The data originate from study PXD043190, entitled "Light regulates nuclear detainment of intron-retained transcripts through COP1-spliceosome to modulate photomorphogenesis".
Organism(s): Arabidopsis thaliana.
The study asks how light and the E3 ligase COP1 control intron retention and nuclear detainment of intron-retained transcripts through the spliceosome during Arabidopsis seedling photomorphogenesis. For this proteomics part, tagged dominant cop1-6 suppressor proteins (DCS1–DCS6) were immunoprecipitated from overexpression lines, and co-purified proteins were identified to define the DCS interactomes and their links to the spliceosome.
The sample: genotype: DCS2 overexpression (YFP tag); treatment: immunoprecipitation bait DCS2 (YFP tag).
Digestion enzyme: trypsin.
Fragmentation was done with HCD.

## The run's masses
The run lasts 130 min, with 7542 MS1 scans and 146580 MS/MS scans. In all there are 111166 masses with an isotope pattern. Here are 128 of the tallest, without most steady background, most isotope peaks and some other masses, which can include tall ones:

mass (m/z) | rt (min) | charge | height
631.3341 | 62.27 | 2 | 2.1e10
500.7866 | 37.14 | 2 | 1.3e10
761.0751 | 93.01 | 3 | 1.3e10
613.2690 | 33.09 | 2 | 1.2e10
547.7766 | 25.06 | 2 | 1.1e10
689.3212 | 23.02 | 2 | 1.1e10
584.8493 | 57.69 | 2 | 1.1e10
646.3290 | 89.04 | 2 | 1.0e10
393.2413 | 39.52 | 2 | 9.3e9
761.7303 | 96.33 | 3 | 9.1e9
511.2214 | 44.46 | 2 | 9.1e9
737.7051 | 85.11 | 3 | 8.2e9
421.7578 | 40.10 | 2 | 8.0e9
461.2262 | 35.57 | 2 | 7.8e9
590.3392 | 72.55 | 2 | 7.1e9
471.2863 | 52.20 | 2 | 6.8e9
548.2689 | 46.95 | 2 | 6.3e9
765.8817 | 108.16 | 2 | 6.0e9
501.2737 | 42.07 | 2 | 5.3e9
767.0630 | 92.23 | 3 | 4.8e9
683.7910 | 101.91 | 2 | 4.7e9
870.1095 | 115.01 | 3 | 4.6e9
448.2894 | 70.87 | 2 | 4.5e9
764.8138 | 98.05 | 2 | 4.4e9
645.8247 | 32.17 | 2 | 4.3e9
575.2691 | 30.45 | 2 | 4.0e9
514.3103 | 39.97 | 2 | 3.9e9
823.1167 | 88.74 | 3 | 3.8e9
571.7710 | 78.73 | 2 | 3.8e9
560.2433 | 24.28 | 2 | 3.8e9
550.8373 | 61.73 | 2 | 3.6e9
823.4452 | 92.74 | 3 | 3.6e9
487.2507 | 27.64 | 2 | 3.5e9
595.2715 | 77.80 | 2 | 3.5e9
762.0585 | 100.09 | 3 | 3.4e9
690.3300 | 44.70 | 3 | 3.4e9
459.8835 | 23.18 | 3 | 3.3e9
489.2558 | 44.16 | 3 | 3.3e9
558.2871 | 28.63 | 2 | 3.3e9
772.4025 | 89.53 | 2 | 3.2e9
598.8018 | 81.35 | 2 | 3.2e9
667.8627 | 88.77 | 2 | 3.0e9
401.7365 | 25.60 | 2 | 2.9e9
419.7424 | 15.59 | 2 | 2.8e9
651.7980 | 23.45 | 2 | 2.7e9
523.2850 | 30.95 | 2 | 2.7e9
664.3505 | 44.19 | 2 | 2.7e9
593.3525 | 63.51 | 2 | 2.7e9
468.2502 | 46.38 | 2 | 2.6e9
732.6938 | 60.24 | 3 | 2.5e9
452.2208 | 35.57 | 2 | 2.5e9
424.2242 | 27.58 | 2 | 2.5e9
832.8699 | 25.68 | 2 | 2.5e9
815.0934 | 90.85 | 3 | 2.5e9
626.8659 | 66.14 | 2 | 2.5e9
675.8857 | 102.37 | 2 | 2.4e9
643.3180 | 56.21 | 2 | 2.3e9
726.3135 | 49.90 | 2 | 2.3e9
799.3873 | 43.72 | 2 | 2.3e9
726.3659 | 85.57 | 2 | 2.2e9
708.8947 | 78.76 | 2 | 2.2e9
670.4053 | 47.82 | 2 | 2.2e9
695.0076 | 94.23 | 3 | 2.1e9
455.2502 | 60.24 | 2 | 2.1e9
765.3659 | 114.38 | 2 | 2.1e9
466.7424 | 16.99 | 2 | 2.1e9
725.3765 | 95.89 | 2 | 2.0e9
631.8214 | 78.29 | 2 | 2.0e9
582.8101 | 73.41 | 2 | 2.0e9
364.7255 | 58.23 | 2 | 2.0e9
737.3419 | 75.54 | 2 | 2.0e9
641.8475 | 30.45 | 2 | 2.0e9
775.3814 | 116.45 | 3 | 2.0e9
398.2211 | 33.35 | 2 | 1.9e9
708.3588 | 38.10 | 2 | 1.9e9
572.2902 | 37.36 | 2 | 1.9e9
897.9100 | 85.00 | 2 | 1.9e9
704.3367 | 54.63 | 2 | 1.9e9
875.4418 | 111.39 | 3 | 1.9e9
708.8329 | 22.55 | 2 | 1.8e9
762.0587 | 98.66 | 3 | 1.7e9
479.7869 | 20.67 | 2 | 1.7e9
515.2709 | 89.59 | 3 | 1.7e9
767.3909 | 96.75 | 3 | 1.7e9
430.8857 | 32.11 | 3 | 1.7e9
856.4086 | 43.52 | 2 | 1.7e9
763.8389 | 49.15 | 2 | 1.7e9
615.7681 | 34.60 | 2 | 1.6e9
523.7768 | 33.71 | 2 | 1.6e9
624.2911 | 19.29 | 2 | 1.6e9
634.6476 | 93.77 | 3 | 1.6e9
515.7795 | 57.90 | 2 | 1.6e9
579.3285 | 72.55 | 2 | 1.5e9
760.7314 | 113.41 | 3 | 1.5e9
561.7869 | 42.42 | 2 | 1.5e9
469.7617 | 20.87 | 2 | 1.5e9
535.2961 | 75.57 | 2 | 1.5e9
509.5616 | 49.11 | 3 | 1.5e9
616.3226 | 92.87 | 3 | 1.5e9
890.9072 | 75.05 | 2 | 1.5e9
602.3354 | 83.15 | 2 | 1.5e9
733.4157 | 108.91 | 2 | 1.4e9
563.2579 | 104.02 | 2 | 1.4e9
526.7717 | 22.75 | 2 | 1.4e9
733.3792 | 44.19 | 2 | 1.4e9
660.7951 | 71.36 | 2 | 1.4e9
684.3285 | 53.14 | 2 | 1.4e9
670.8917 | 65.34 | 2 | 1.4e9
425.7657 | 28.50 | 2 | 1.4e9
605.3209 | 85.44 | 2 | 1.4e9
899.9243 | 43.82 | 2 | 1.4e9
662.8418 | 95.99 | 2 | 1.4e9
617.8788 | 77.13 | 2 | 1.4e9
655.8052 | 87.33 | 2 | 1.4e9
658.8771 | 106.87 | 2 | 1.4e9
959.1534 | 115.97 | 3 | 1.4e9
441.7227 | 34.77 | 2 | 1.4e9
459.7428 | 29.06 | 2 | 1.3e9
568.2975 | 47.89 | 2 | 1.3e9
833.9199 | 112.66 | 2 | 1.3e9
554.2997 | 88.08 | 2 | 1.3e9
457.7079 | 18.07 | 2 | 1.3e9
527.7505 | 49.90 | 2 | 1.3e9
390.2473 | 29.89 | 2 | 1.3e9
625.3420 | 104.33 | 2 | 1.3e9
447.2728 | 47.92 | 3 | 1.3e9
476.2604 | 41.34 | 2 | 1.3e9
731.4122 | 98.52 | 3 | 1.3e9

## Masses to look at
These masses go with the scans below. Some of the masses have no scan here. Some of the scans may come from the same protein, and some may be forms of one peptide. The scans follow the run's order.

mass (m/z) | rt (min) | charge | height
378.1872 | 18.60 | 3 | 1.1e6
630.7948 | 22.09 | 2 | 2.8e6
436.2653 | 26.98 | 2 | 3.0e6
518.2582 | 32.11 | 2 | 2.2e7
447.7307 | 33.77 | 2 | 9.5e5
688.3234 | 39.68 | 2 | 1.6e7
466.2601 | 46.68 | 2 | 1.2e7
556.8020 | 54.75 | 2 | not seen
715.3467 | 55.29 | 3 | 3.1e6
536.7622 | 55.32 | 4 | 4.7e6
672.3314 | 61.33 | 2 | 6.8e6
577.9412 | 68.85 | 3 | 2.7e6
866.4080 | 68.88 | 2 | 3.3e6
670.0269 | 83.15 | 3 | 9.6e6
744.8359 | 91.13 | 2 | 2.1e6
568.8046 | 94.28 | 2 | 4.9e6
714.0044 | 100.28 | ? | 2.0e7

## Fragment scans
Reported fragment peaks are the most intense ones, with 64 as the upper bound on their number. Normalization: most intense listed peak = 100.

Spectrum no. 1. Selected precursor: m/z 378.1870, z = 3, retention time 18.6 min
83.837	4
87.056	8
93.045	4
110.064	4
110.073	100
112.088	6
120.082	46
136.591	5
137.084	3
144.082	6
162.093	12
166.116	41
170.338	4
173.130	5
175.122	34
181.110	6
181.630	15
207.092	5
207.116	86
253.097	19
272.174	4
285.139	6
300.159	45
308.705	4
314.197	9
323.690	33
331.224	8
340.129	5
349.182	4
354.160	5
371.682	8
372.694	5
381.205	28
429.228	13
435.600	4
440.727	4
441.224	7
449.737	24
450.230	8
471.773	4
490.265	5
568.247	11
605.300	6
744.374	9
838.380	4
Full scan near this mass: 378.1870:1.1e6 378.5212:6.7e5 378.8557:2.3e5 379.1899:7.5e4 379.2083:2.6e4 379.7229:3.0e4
Top hit: SFHDSLDRR (very strong)
Matched peaks:
110.073 immonium H
207.116 a2
120.082 immonium F
300.159 y7+++
166.116 y2++
175.122 y1
323.690 y5++
381.205 y6++
449.737 y7++
253.097 internal-HD
429.228 y3-NH3
314.197 y2-NH3
744.374 y6-NH3
331.224 y2
441.224 y7-NH3++
112.088 immonium R-NH3
285.139 internal-FH
372.694 y6-NH3++
340.129 internal-HDS
354.160 b3-H2O
349.182 y8+++
440.727 y7-H2O++

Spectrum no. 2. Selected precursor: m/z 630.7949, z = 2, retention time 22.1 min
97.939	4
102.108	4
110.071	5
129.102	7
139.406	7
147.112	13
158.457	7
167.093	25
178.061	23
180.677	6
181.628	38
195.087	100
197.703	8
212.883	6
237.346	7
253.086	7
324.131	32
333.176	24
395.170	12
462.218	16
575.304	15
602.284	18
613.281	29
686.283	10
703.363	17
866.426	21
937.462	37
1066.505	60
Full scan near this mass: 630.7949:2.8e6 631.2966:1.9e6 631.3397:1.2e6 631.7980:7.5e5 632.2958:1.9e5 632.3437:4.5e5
Top hit: GHEAYQLEGEK (very strong)
Matched peaks:
195.087 b2
1066.505 y9
937.462 y8
324.131 b3
167.093 a2
333.176 y3
866.426 y7
602.284 y10++
703.363 y6
462.218 y4
575.304 y5
147.112 y1
395.170 b4
686.283 b6
129.102 y1-H2O
110.071 immonium H

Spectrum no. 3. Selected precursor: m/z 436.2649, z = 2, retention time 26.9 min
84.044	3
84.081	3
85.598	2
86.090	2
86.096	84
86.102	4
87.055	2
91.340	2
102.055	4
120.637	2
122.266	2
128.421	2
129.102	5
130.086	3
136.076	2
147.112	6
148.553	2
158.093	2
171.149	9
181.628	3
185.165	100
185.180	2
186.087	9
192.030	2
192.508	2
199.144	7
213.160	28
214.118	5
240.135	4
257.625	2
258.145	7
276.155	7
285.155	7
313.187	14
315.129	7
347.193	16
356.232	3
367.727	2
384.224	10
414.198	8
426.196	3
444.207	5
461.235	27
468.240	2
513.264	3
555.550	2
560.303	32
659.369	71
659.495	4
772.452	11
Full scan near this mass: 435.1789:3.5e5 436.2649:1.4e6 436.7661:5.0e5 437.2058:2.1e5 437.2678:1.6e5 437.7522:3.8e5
Top hit: VIVVNAEK (very strong)
Matched peaks:
185.165 a2
86.096 immonium L/I
659.369 y6
560.303 y5
213.160 b2
461.235 y4
347.193 y3
313.187 internal-VVN
772.452 y7
384.224 internal-VVNA
186.087 internal-NA
171.149 internal-VV-CO
414.198 internal-VNAE
258.145 y2-H2O
285.155 internal-VNA
199.144 internal-VV
276.155 y2
315.129 internal-NAE
147.112 y1
129.102 y1-H2O
214.118 internal-VN
444.207 y4-NH3
102.055 immonium E
84.044 immonium E-H2O
84.081 immonium K-NH3
130.086 y1-NH3
158.093 internal-NA-CO
87.055 immonium N

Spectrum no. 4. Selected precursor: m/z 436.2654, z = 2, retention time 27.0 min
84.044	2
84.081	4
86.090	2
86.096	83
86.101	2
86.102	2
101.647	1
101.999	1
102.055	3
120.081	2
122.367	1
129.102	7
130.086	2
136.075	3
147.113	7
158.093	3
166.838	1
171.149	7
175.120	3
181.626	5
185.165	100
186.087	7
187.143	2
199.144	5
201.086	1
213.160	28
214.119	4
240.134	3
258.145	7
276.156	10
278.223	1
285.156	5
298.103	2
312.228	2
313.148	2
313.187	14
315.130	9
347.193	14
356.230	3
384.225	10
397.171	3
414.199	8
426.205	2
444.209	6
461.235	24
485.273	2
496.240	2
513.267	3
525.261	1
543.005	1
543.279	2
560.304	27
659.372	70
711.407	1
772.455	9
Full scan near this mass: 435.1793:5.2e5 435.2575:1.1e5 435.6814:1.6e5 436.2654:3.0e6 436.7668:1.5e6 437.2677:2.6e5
Same precursor as scan 3 and at about the same time. Recurring here: scan 3's b2, y1, y2, y3, y4, y5, y6 and y7.
Top hit: VIVVNAEK (very strong)
Matched peaks:
185.165 a2
86.096 immonium L/I
659.372 y6
213.160 b2
560.304 y5
461.235 y4
313.187 internal-VVN
347.193 y3
384.225 internal-VVNA
276.156 y2
772.455 y7
315.130 internal-NAE
414.199 internal-VNAE
186.087 internal-NA
258.145 y2-H2O
147.113 y1
171.149 internal-VV-CO
129.102 y1-H2O
444.209 y4-NH3
285.156 internal-VNA
199.144 internal-VV
214.119 internal-VN
84.081 immonium K-NH3
102.055 immonium E
158.093 internal-NA-CO
130.086 y1-NH3
84.044 immonium E-H2O
312.228 b3
543.279 y5-NH3
201.086 internal-AE

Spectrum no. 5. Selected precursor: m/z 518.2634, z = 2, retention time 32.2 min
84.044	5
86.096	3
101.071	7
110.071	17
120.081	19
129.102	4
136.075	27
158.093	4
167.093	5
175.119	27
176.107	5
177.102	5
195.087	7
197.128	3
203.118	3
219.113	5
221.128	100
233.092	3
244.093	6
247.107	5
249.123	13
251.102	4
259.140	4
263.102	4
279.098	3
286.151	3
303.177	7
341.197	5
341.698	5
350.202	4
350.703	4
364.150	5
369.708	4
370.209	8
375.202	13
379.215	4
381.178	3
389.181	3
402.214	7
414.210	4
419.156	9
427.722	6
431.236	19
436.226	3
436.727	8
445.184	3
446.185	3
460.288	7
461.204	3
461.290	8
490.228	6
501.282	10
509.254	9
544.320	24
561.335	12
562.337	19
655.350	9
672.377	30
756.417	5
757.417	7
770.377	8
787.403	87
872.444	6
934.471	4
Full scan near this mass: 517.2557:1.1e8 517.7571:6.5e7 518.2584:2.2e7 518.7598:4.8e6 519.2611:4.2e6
Top hit: TFDQLQQR (very strong)
Matched peaks:
221.128 a2
787.403 y6
672.377 y5
175.119 y1
544.320 y4
431.236 y3
120.081 immonium F
249.123 b2
655.350 y5-NH3
509.254 p-H2O++
770.377 y6-NH3
370.209 internal-QLQ
101.071 immonium Q
303.177 y2
244.093 internal-DQ
84.044 immonium Q-NH3
364.150 b3
158.093 y1-NH3
934.471 y7
414.210 y3-NH3
263.102 internal-FD
86.096 immonium L/I
286.151 y2-NH3

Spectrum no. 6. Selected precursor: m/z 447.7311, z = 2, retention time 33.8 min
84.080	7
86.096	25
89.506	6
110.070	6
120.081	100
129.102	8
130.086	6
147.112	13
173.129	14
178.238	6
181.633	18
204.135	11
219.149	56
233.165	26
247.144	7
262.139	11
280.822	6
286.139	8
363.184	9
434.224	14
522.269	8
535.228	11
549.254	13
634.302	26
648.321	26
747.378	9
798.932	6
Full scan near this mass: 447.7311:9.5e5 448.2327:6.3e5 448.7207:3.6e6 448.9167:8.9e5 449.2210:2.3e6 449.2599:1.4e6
Top hit: FVVDATDK (very strong)
Matched peaks:
120.081 immonium F
219.149 a2
648.321 y6
434.224 y4
549.254 y5
147.112 y1
262.139 y2
363.184 y3
747.378 y7
129.102 y1-H2O
286.139 internal-VDA
247.144 b2
84.080 immonium K-NH3
130.086 y1-NH3

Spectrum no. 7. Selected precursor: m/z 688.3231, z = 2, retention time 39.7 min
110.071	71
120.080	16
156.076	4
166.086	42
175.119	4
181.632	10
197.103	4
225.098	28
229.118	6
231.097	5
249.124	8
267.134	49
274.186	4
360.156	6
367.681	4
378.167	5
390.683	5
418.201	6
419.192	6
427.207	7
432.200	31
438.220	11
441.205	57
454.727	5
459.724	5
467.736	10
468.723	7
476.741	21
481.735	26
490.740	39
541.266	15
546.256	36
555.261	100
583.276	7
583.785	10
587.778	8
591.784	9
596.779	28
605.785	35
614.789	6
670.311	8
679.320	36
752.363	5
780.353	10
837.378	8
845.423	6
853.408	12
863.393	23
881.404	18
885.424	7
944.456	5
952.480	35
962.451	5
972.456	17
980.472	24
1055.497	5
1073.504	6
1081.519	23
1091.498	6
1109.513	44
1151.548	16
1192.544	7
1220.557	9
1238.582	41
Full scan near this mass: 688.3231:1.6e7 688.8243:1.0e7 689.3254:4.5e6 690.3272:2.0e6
Top hit: HSGRPGGMTVETF (very strong)
Matched peaks:
555.261 b11++
110.071 immonium H
441.205 b9++
267.134 y2
1109.513 b11
166.086 y1
1238.582 y12
490.740 b10++
546.256 b11-H2O++
679.320 p-H2O++
952.480 a10
605.785 b12++
432.200 b9-H2O++
596.779 b12-H2O++
225.098 b2
481.735 b10-H2O++
980.472 b10
863.393 b9-H2O
1081.519 a11
881.404 b9
1151.548 y11
120.080 immonium F
853.408 a9
438.220 b4
780.353 b8
249.124 y2-H2O
1192.544 b12-H2O
229.118 internal-VE
1091.498 b11-H2O
231.097 internal-ET
378.167 y3-H2O
390.683 b8++
752.363 a8
197.103 a2

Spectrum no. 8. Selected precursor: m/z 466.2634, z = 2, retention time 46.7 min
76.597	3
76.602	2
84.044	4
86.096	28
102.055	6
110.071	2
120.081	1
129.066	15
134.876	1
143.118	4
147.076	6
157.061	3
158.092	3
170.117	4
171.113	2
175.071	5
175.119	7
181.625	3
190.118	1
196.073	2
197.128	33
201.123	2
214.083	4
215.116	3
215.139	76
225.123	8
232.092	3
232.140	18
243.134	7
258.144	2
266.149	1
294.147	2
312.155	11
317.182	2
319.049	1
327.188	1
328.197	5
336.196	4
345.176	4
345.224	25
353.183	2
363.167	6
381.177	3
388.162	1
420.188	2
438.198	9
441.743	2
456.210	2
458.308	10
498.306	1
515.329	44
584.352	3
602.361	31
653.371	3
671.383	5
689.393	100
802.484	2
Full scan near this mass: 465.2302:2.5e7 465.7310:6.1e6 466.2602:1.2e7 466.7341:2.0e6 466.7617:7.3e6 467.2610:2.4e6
Top hit: EISSGLLGR (very strong)
Matched peaks:
689.393 y7
215.139 a2
515.329 y5
602.361 y6
86.096 immonium L/I
345.224 y3
232.140 y2
312.155 b3-H2O
458.308 y4
225.123 b2-H2O
243.134 b2
175.119 y1
147.076 internal-SS-CO
102.055 a1
175.071 internal-SS
328.197 y3-NH3
671.383 y7-H2O
84.044 immonium E-H2O
345.176 internal-ISSG
336.196 y7-H2O++
214.083 internal-SSG-H2O
143.118 internal-GL-CO
232.092 internal-SSG
215.116 y2-NH3
158.092 y1-NH3
584.352 y6-H2O
157.061 internal-SS-H2O
201.123 internal-IS
258.144 internal-SGL
171.113 internal-GL
456.210 b5-H2O
802.484 y8
498.306 y5-NH3

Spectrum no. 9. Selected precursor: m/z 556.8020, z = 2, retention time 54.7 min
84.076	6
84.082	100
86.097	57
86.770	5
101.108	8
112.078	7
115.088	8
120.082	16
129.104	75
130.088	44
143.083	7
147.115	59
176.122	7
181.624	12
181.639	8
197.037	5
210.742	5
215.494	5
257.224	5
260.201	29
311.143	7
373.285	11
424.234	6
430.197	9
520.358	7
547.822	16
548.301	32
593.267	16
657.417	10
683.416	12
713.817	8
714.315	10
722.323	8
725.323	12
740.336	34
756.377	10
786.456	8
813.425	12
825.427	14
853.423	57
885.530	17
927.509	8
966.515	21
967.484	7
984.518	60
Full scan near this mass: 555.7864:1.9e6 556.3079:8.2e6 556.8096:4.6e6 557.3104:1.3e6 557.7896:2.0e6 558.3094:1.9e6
Top hit: KGEDYFLIK (very strong)
Matched peaks:
84.082 immonium K-NH3
129.104 y1-H2O
984.518 y8
147.115 y1
86.097 immonium L/I
853.423 b7
130.088 y1-NH3
740.336 b6
548.301 p-NH3++
260.201 y2
966.515 b8
120.082 immonium F
593.267 b5
825.427 a7
683.416 y5
373.285 y3
430.197 b4
101.108 a1
722.323 b6-H2O
520.358 y4
967.484 y8-NH3
311.143 internal-YF

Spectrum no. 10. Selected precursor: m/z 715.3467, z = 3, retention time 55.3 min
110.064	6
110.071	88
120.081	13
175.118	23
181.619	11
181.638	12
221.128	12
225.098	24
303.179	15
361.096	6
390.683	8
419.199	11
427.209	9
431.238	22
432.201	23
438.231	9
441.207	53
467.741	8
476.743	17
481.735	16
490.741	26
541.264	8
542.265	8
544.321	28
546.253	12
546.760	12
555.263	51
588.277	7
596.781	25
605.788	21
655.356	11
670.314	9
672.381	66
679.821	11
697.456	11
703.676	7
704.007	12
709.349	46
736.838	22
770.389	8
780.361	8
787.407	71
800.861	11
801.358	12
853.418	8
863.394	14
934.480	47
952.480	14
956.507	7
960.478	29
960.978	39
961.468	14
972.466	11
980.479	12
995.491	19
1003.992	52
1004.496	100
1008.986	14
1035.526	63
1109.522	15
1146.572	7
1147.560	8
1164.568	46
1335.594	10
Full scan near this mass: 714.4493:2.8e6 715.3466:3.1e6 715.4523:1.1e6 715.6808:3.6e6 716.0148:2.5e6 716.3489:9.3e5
Relative to scan 7, this peptide measures about 768.39 Da heavier. Recurring here: scan 7's b8, b8++, b9++, b10, b10++, b11, b11++ and b12++. Shifted by that mass: that scan's y1 to 934.480 (y7 here), y2 to 1035.526 (y8 here).
Top hit: HSGRPGGMTVETFDQLQQR (very strong)
Matched peaks:
1004.496 y18++ isotope
110.071 immonium H
787.407 y6
672.381 y5
1035.526 y8
441.207 b9++
1003.992 y18++
555.263 b11++
934.480 y7
709.349 p-H2O+++
1164.568 y9
960.978 y17++ isotope
960.478 y17++
544.321 y4
490.741 b10++
596.781 b12-H2O++
225.098 b2
175.118 y1
432.201 b9-H2O++
431.238 y3
736.838 b14++
605.788 b12++
481.735 b10-H2O++
303.179 y2
1109.522 b11
952.480 a10
863.394 b9-H2O
120.081 immonium F
546.760 b11-H2O++ isotope
801.358 b15++ isotope
546.253 b11-H2O++
980.479 b10
800.861 b15++
655.356 y5-NH3
670.314 b13-H2O++
780.361 b8
390.683 b8++
770.389 y6-NH3
467.741 y7++

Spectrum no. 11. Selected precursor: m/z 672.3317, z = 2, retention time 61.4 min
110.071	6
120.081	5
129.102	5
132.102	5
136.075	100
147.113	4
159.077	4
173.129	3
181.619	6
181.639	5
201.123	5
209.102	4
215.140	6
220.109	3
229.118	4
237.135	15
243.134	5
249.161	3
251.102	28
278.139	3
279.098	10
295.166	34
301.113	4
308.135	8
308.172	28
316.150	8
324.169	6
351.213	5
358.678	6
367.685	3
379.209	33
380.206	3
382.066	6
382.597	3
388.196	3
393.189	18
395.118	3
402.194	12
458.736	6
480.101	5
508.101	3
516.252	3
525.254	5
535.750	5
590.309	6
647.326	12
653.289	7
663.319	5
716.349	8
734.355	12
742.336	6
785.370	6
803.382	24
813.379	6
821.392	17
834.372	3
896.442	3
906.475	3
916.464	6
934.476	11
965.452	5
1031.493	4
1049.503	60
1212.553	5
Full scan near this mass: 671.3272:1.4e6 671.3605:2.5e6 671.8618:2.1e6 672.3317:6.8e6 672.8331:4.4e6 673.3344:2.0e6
Top hit: VHAAPGGGSSLDYL (very strong)
Matched peaks:
136.075 immonium Y
1049.503 b12
295.166 y2
379.209 b4
251.102 internal-DY-CO
308.172 b3
803.382 b10-H2O
821.392 b10
237.135 b2
647.326 b8
402.194 b10-H2O++
734.355 b9
934.476 b11
279.098 internal-DY
316.150 internal-SLD
716.349 b9-H2O
358.678 b9-H2O++
916.464 b11-H2O
458.736 b11-H2O++
590.309 b7
110.071 immonium H
324.169 b8++
525.254 b12++
351.213 a4
965.452 y10
201.123 internal-SL
132.102 y1
1212.553 b13
1031.493 b12-H2O
229.118 internal-LD
209.102 internal-HA
367.685 b9++
516.252 b12-H2O++
173.129 internal-SL-CO
906.475 a11

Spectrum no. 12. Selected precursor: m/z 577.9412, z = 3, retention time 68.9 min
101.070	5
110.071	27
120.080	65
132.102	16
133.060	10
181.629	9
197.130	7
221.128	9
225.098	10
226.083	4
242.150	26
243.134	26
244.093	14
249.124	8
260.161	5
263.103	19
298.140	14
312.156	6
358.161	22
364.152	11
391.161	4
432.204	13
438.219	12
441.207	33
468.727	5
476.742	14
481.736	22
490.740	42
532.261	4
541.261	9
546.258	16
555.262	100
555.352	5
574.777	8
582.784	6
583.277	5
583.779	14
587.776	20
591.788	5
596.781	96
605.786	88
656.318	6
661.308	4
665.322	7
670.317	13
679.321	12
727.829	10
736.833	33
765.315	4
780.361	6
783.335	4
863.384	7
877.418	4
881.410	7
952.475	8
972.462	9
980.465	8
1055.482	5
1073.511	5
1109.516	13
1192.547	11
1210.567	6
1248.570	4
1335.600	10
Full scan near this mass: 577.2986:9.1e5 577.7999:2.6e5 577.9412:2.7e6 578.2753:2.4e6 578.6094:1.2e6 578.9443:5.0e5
Compared with scan 7, this peptide measures about 356.17 Da heavier. Shared peaks include scan 7's b8, b9, b9++, b10, b10++, b11, b11++ and b12++.
Top hit: HSGRPGGMTVETFDQL (very strong)
Matched peaks:
555.262 b11++
596.781 b12-H2O++
605.786 b12++
120.080 immonium F
490.740 b10++
736.833 b14++
441.207 b9++
110.071 immonium H
243.134 y2-NH3
242.150 y2-H2O
481.736 b10-H2O++
358.161 y3-NH3
263.103 internal-FD
546.258 b11-H2O++
132.102 y1
244.093 internal-DQ
432.204 b9-H2O++
670.317 b13-H2O++
1109.516 b11
679.321 b13++
438.219 b4
1192.547 b12-H2O
364.152 internal-TFD
225.098 b2
727.829 b14-H2O++
221.128 internal-TF-CO
249.124 internal-TF
952.475 a10
980.465 b10
881.410 b9
1210.567 b12
780.361 b8
260.161 y2
101.070 immonium Q
391.161 internal-FDQ

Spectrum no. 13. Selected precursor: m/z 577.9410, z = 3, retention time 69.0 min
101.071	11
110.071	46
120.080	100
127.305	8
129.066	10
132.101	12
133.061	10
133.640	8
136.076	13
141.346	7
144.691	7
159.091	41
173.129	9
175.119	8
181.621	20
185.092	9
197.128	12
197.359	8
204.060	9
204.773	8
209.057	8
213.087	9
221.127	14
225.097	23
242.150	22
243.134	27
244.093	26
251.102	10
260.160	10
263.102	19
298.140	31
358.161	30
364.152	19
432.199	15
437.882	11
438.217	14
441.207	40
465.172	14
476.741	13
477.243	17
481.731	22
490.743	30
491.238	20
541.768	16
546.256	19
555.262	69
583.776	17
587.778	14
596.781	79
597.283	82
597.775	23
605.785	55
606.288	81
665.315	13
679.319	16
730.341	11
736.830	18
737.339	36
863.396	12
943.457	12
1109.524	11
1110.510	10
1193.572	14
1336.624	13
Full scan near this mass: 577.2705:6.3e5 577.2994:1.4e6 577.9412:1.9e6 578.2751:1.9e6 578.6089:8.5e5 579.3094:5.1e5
Same precursor as scan 12 and at about the same time. Recurring here: that scan's b10++, b11, b11++, b12++, b13++, b14++, y1 and y2.
Top hit: HSGRPGGMTVETFDQL (very strong)
Matched peaks:
120.080 immonium F
597.283 b12-NH3++
606.288 y5-NH3
596.781 b12-H2O++
555.262 b11++
605.785 b12++
110.071 immonium H
441.207 b9++
358.161 y3-NH3
490.743 b10++
243.134 y2-NH3
244.093 internal-DQ
225.097 b2
481.731 b10-H2O++
242.150 y2-H2O
364.152 internal-TFD
546.256 b11-H2O++
263.102 internal-FD
736.830 b14++
679.319 b13++
432.199 b9-H2O++
438.217 b4
863.396 b9-H2O
132.101 y1
1109.524 b11
101.071 immonium Q
260.160 y2

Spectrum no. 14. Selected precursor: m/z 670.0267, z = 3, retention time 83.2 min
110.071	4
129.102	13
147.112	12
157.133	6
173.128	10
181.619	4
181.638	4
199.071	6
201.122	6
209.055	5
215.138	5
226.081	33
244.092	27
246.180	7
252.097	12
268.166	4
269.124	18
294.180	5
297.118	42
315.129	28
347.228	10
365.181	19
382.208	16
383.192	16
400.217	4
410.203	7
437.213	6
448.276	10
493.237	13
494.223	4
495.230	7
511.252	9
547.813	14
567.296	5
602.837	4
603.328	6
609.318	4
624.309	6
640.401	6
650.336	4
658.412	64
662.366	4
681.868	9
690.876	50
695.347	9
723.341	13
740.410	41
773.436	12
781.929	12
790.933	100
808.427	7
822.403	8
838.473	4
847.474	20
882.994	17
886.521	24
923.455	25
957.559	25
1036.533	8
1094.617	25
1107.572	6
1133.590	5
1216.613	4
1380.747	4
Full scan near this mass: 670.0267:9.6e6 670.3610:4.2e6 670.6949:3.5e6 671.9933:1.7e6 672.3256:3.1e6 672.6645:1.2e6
Top hit: ENAITVGTQHALDPLTTVK (very strong)
Matched peaks:
790.933 y15++
658.412 y6
690.876 y13++
297.118 b3-H2O
740.410 y14++
226.081 b2-H2O
315.129 b3
244.092 b2
1094.617 y10
957.559 y9
886.521 y8
847.474 y16++
882.994 y17++
547.813 y10++
129.102 y1-H2O
773.436 y7
781.929 y15-H2O++
147.112 y1
347.228 y3
448.276 y4
173.128 internal-TV-CO
681.868 y13-H2O++
511.252 b5-H2O
246.180 y2
410.203 b4-H2O
437.213 internal-HALD
201.122 internal-TV
603.328 y11-NH3++
640.401 y6-H2O
215.138 internal-IT
1380.747 y13
602.837 y11-H2O++
838.473 y16-H2O++
400.217 internal-NAIT
609.318 b12-H2O++
110.071 immonium H
662.366 y12++

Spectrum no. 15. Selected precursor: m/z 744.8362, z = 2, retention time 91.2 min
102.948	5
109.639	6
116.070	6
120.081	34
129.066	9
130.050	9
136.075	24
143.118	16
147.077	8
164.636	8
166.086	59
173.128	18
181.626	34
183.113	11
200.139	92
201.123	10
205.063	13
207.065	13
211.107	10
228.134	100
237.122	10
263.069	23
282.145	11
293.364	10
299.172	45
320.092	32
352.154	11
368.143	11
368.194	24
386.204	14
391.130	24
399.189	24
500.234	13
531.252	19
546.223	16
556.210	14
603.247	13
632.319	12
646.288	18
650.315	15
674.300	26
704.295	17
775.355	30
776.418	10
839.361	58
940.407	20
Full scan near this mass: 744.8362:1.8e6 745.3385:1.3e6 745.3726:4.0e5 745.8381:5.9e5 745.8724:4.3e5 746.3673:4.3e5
Top hit: NLASYTPSVDM[Oxidation]GAF (very strong)
Matched peaks:
228.134 b2
200.139 a2
166.086 y1
839.361 y8
299.172 b3
120.081 immonium F
320.092 internal-DM[Oxidation]G
391.130 internal-DM[Oxidation]GA
136.075 immonium Y
368.194 b4-H2O
399.189 internal-PSVD
263.069 internal-DM[Oxidation]
940.407 y9
531.252 b5-H2O
546.223 internal-PSVDM[Oxidation]
650.315 b6
386.204 b4
556.210 y5
205.063 internal-M[Oxidation]G
603.247 internal-PSVDM[Oxidation]G
352.154 internal-SYT
282.145 b3-NH3
237.122 y2
211.107 b2-NH3
129.066 internal-GA

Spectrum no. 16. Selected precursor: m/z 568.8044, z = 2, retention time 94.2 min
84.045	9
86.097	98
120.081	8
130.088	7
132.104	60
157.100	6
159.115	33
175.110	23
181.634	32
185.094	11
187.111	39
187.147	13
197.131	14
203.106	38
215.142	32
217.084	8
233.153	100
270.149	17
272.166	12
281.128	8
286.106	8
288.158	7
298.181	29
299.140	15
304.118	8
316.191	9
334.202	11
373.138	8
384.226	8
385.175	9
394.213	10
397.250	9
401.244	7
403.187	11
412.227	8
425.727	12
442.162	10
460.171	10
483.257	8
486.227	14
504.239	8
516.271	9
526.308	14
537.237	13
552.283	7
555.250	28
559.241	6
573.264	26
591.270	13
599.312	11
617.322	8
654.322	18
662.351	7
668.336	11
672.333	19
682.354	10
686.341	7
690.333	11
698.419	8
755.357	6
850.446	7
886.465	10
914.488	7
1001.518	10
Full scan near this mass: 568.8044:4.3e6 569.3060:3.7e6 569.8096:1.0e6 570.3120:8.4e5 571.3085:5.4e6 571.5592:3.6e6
Top hit: VSTDSSLLTTL (very strong)
Matched peaks:
233.153 y2
86.097 immonium L/I
132.104 y1
187.111 b2
203.106 internal-TT
159.115 a2
215.142 y2-H2O
175.110 internal-TT-CO
672.333 b7-H2O
270.149 b3-H2O
185.094 internal-TT-H2O
690.333 b7
403.187 b4
334.202 y3
886.465 b9-H2O
316.191 y3-H2O
385.175 b4-H2O
304.118 internal-STD
286.106 internal-STD-H2O
217.084 internal-TD
401.244 internal-SSLL
288.158 b3
559.241 b6-H2O

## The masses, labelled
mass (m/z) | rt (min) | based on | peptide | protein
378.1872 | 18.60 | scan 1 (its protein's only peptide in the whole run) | SFHDSLDRR | hypothetical protein (A0A5S9YDZ0) (rests on one peptide)
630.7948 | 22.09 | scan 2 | GHEAYQLEGEK | MURE
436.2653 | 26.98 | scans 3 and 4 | VIVVNAEK | RPL13
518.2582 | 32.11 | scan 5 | TFDQLQQR | RPL13
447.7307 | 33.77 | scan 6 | FVVDATDK | RPL13
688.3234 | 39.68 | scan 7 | HSGRPGGMTVETF | RPL13
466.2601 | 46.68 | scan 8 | EISSGLLGR | MURE
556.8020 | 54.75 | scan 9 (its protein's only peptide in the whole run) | KGEDYFLIK | At1g09160 (rests on one peptide)
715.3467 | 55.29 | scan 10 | HSGRPGGMTVETFDQLQQR | RPL13
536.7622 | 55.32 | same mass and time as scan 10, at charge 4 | HSGRPGGMTVETFDQLQQR | RPL13
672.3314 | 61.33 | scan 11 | VHAAPGGGSSLDYL | SPR1 (or a close relative)
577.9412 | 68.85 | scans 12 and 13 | HSGRPGGMTVETFDQL | RPL13
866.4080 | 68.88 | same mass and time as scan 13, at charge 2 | HSGRPGGMTVETFDQL | RPL13
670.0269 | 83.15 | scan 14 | ENAITVGTQHALDPLTTVK | VDAC3
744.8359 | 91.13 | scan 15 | NLASYTPSVDM[Oxidation]GAF | RPL13
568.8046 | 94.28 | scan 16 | VSTDSSLLTTL | VDAC3
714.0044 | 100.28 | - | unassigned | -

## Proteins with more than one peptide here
- Scans 2 and 8: 2 peptides of UDP-N-acetylmuramoyl-L-alanyl-D-glutamate--2,6-diaminopimelate ligase MurE homolog, chloroplastic (MURE, F4I3P9). These scans cover residues 536-544 and 724-734 of its 772 residues.
- Scans 3, 4, 5, 6, 7, 10, 12, 13 and 15: 7 peptides of Large ribosomal subunit protein uL13c (RPL13, Q9SYL9). These scans cover residues 106-113, 130-151 and 167-185 of its 241 residues.
- Scans 14 and 16: 2 peptides of Mitochondrial outer membrane protein porin 3 (VDAC3, Q9SMX3). These scans cover residues 71-81 and 208-226 of its 274 residues.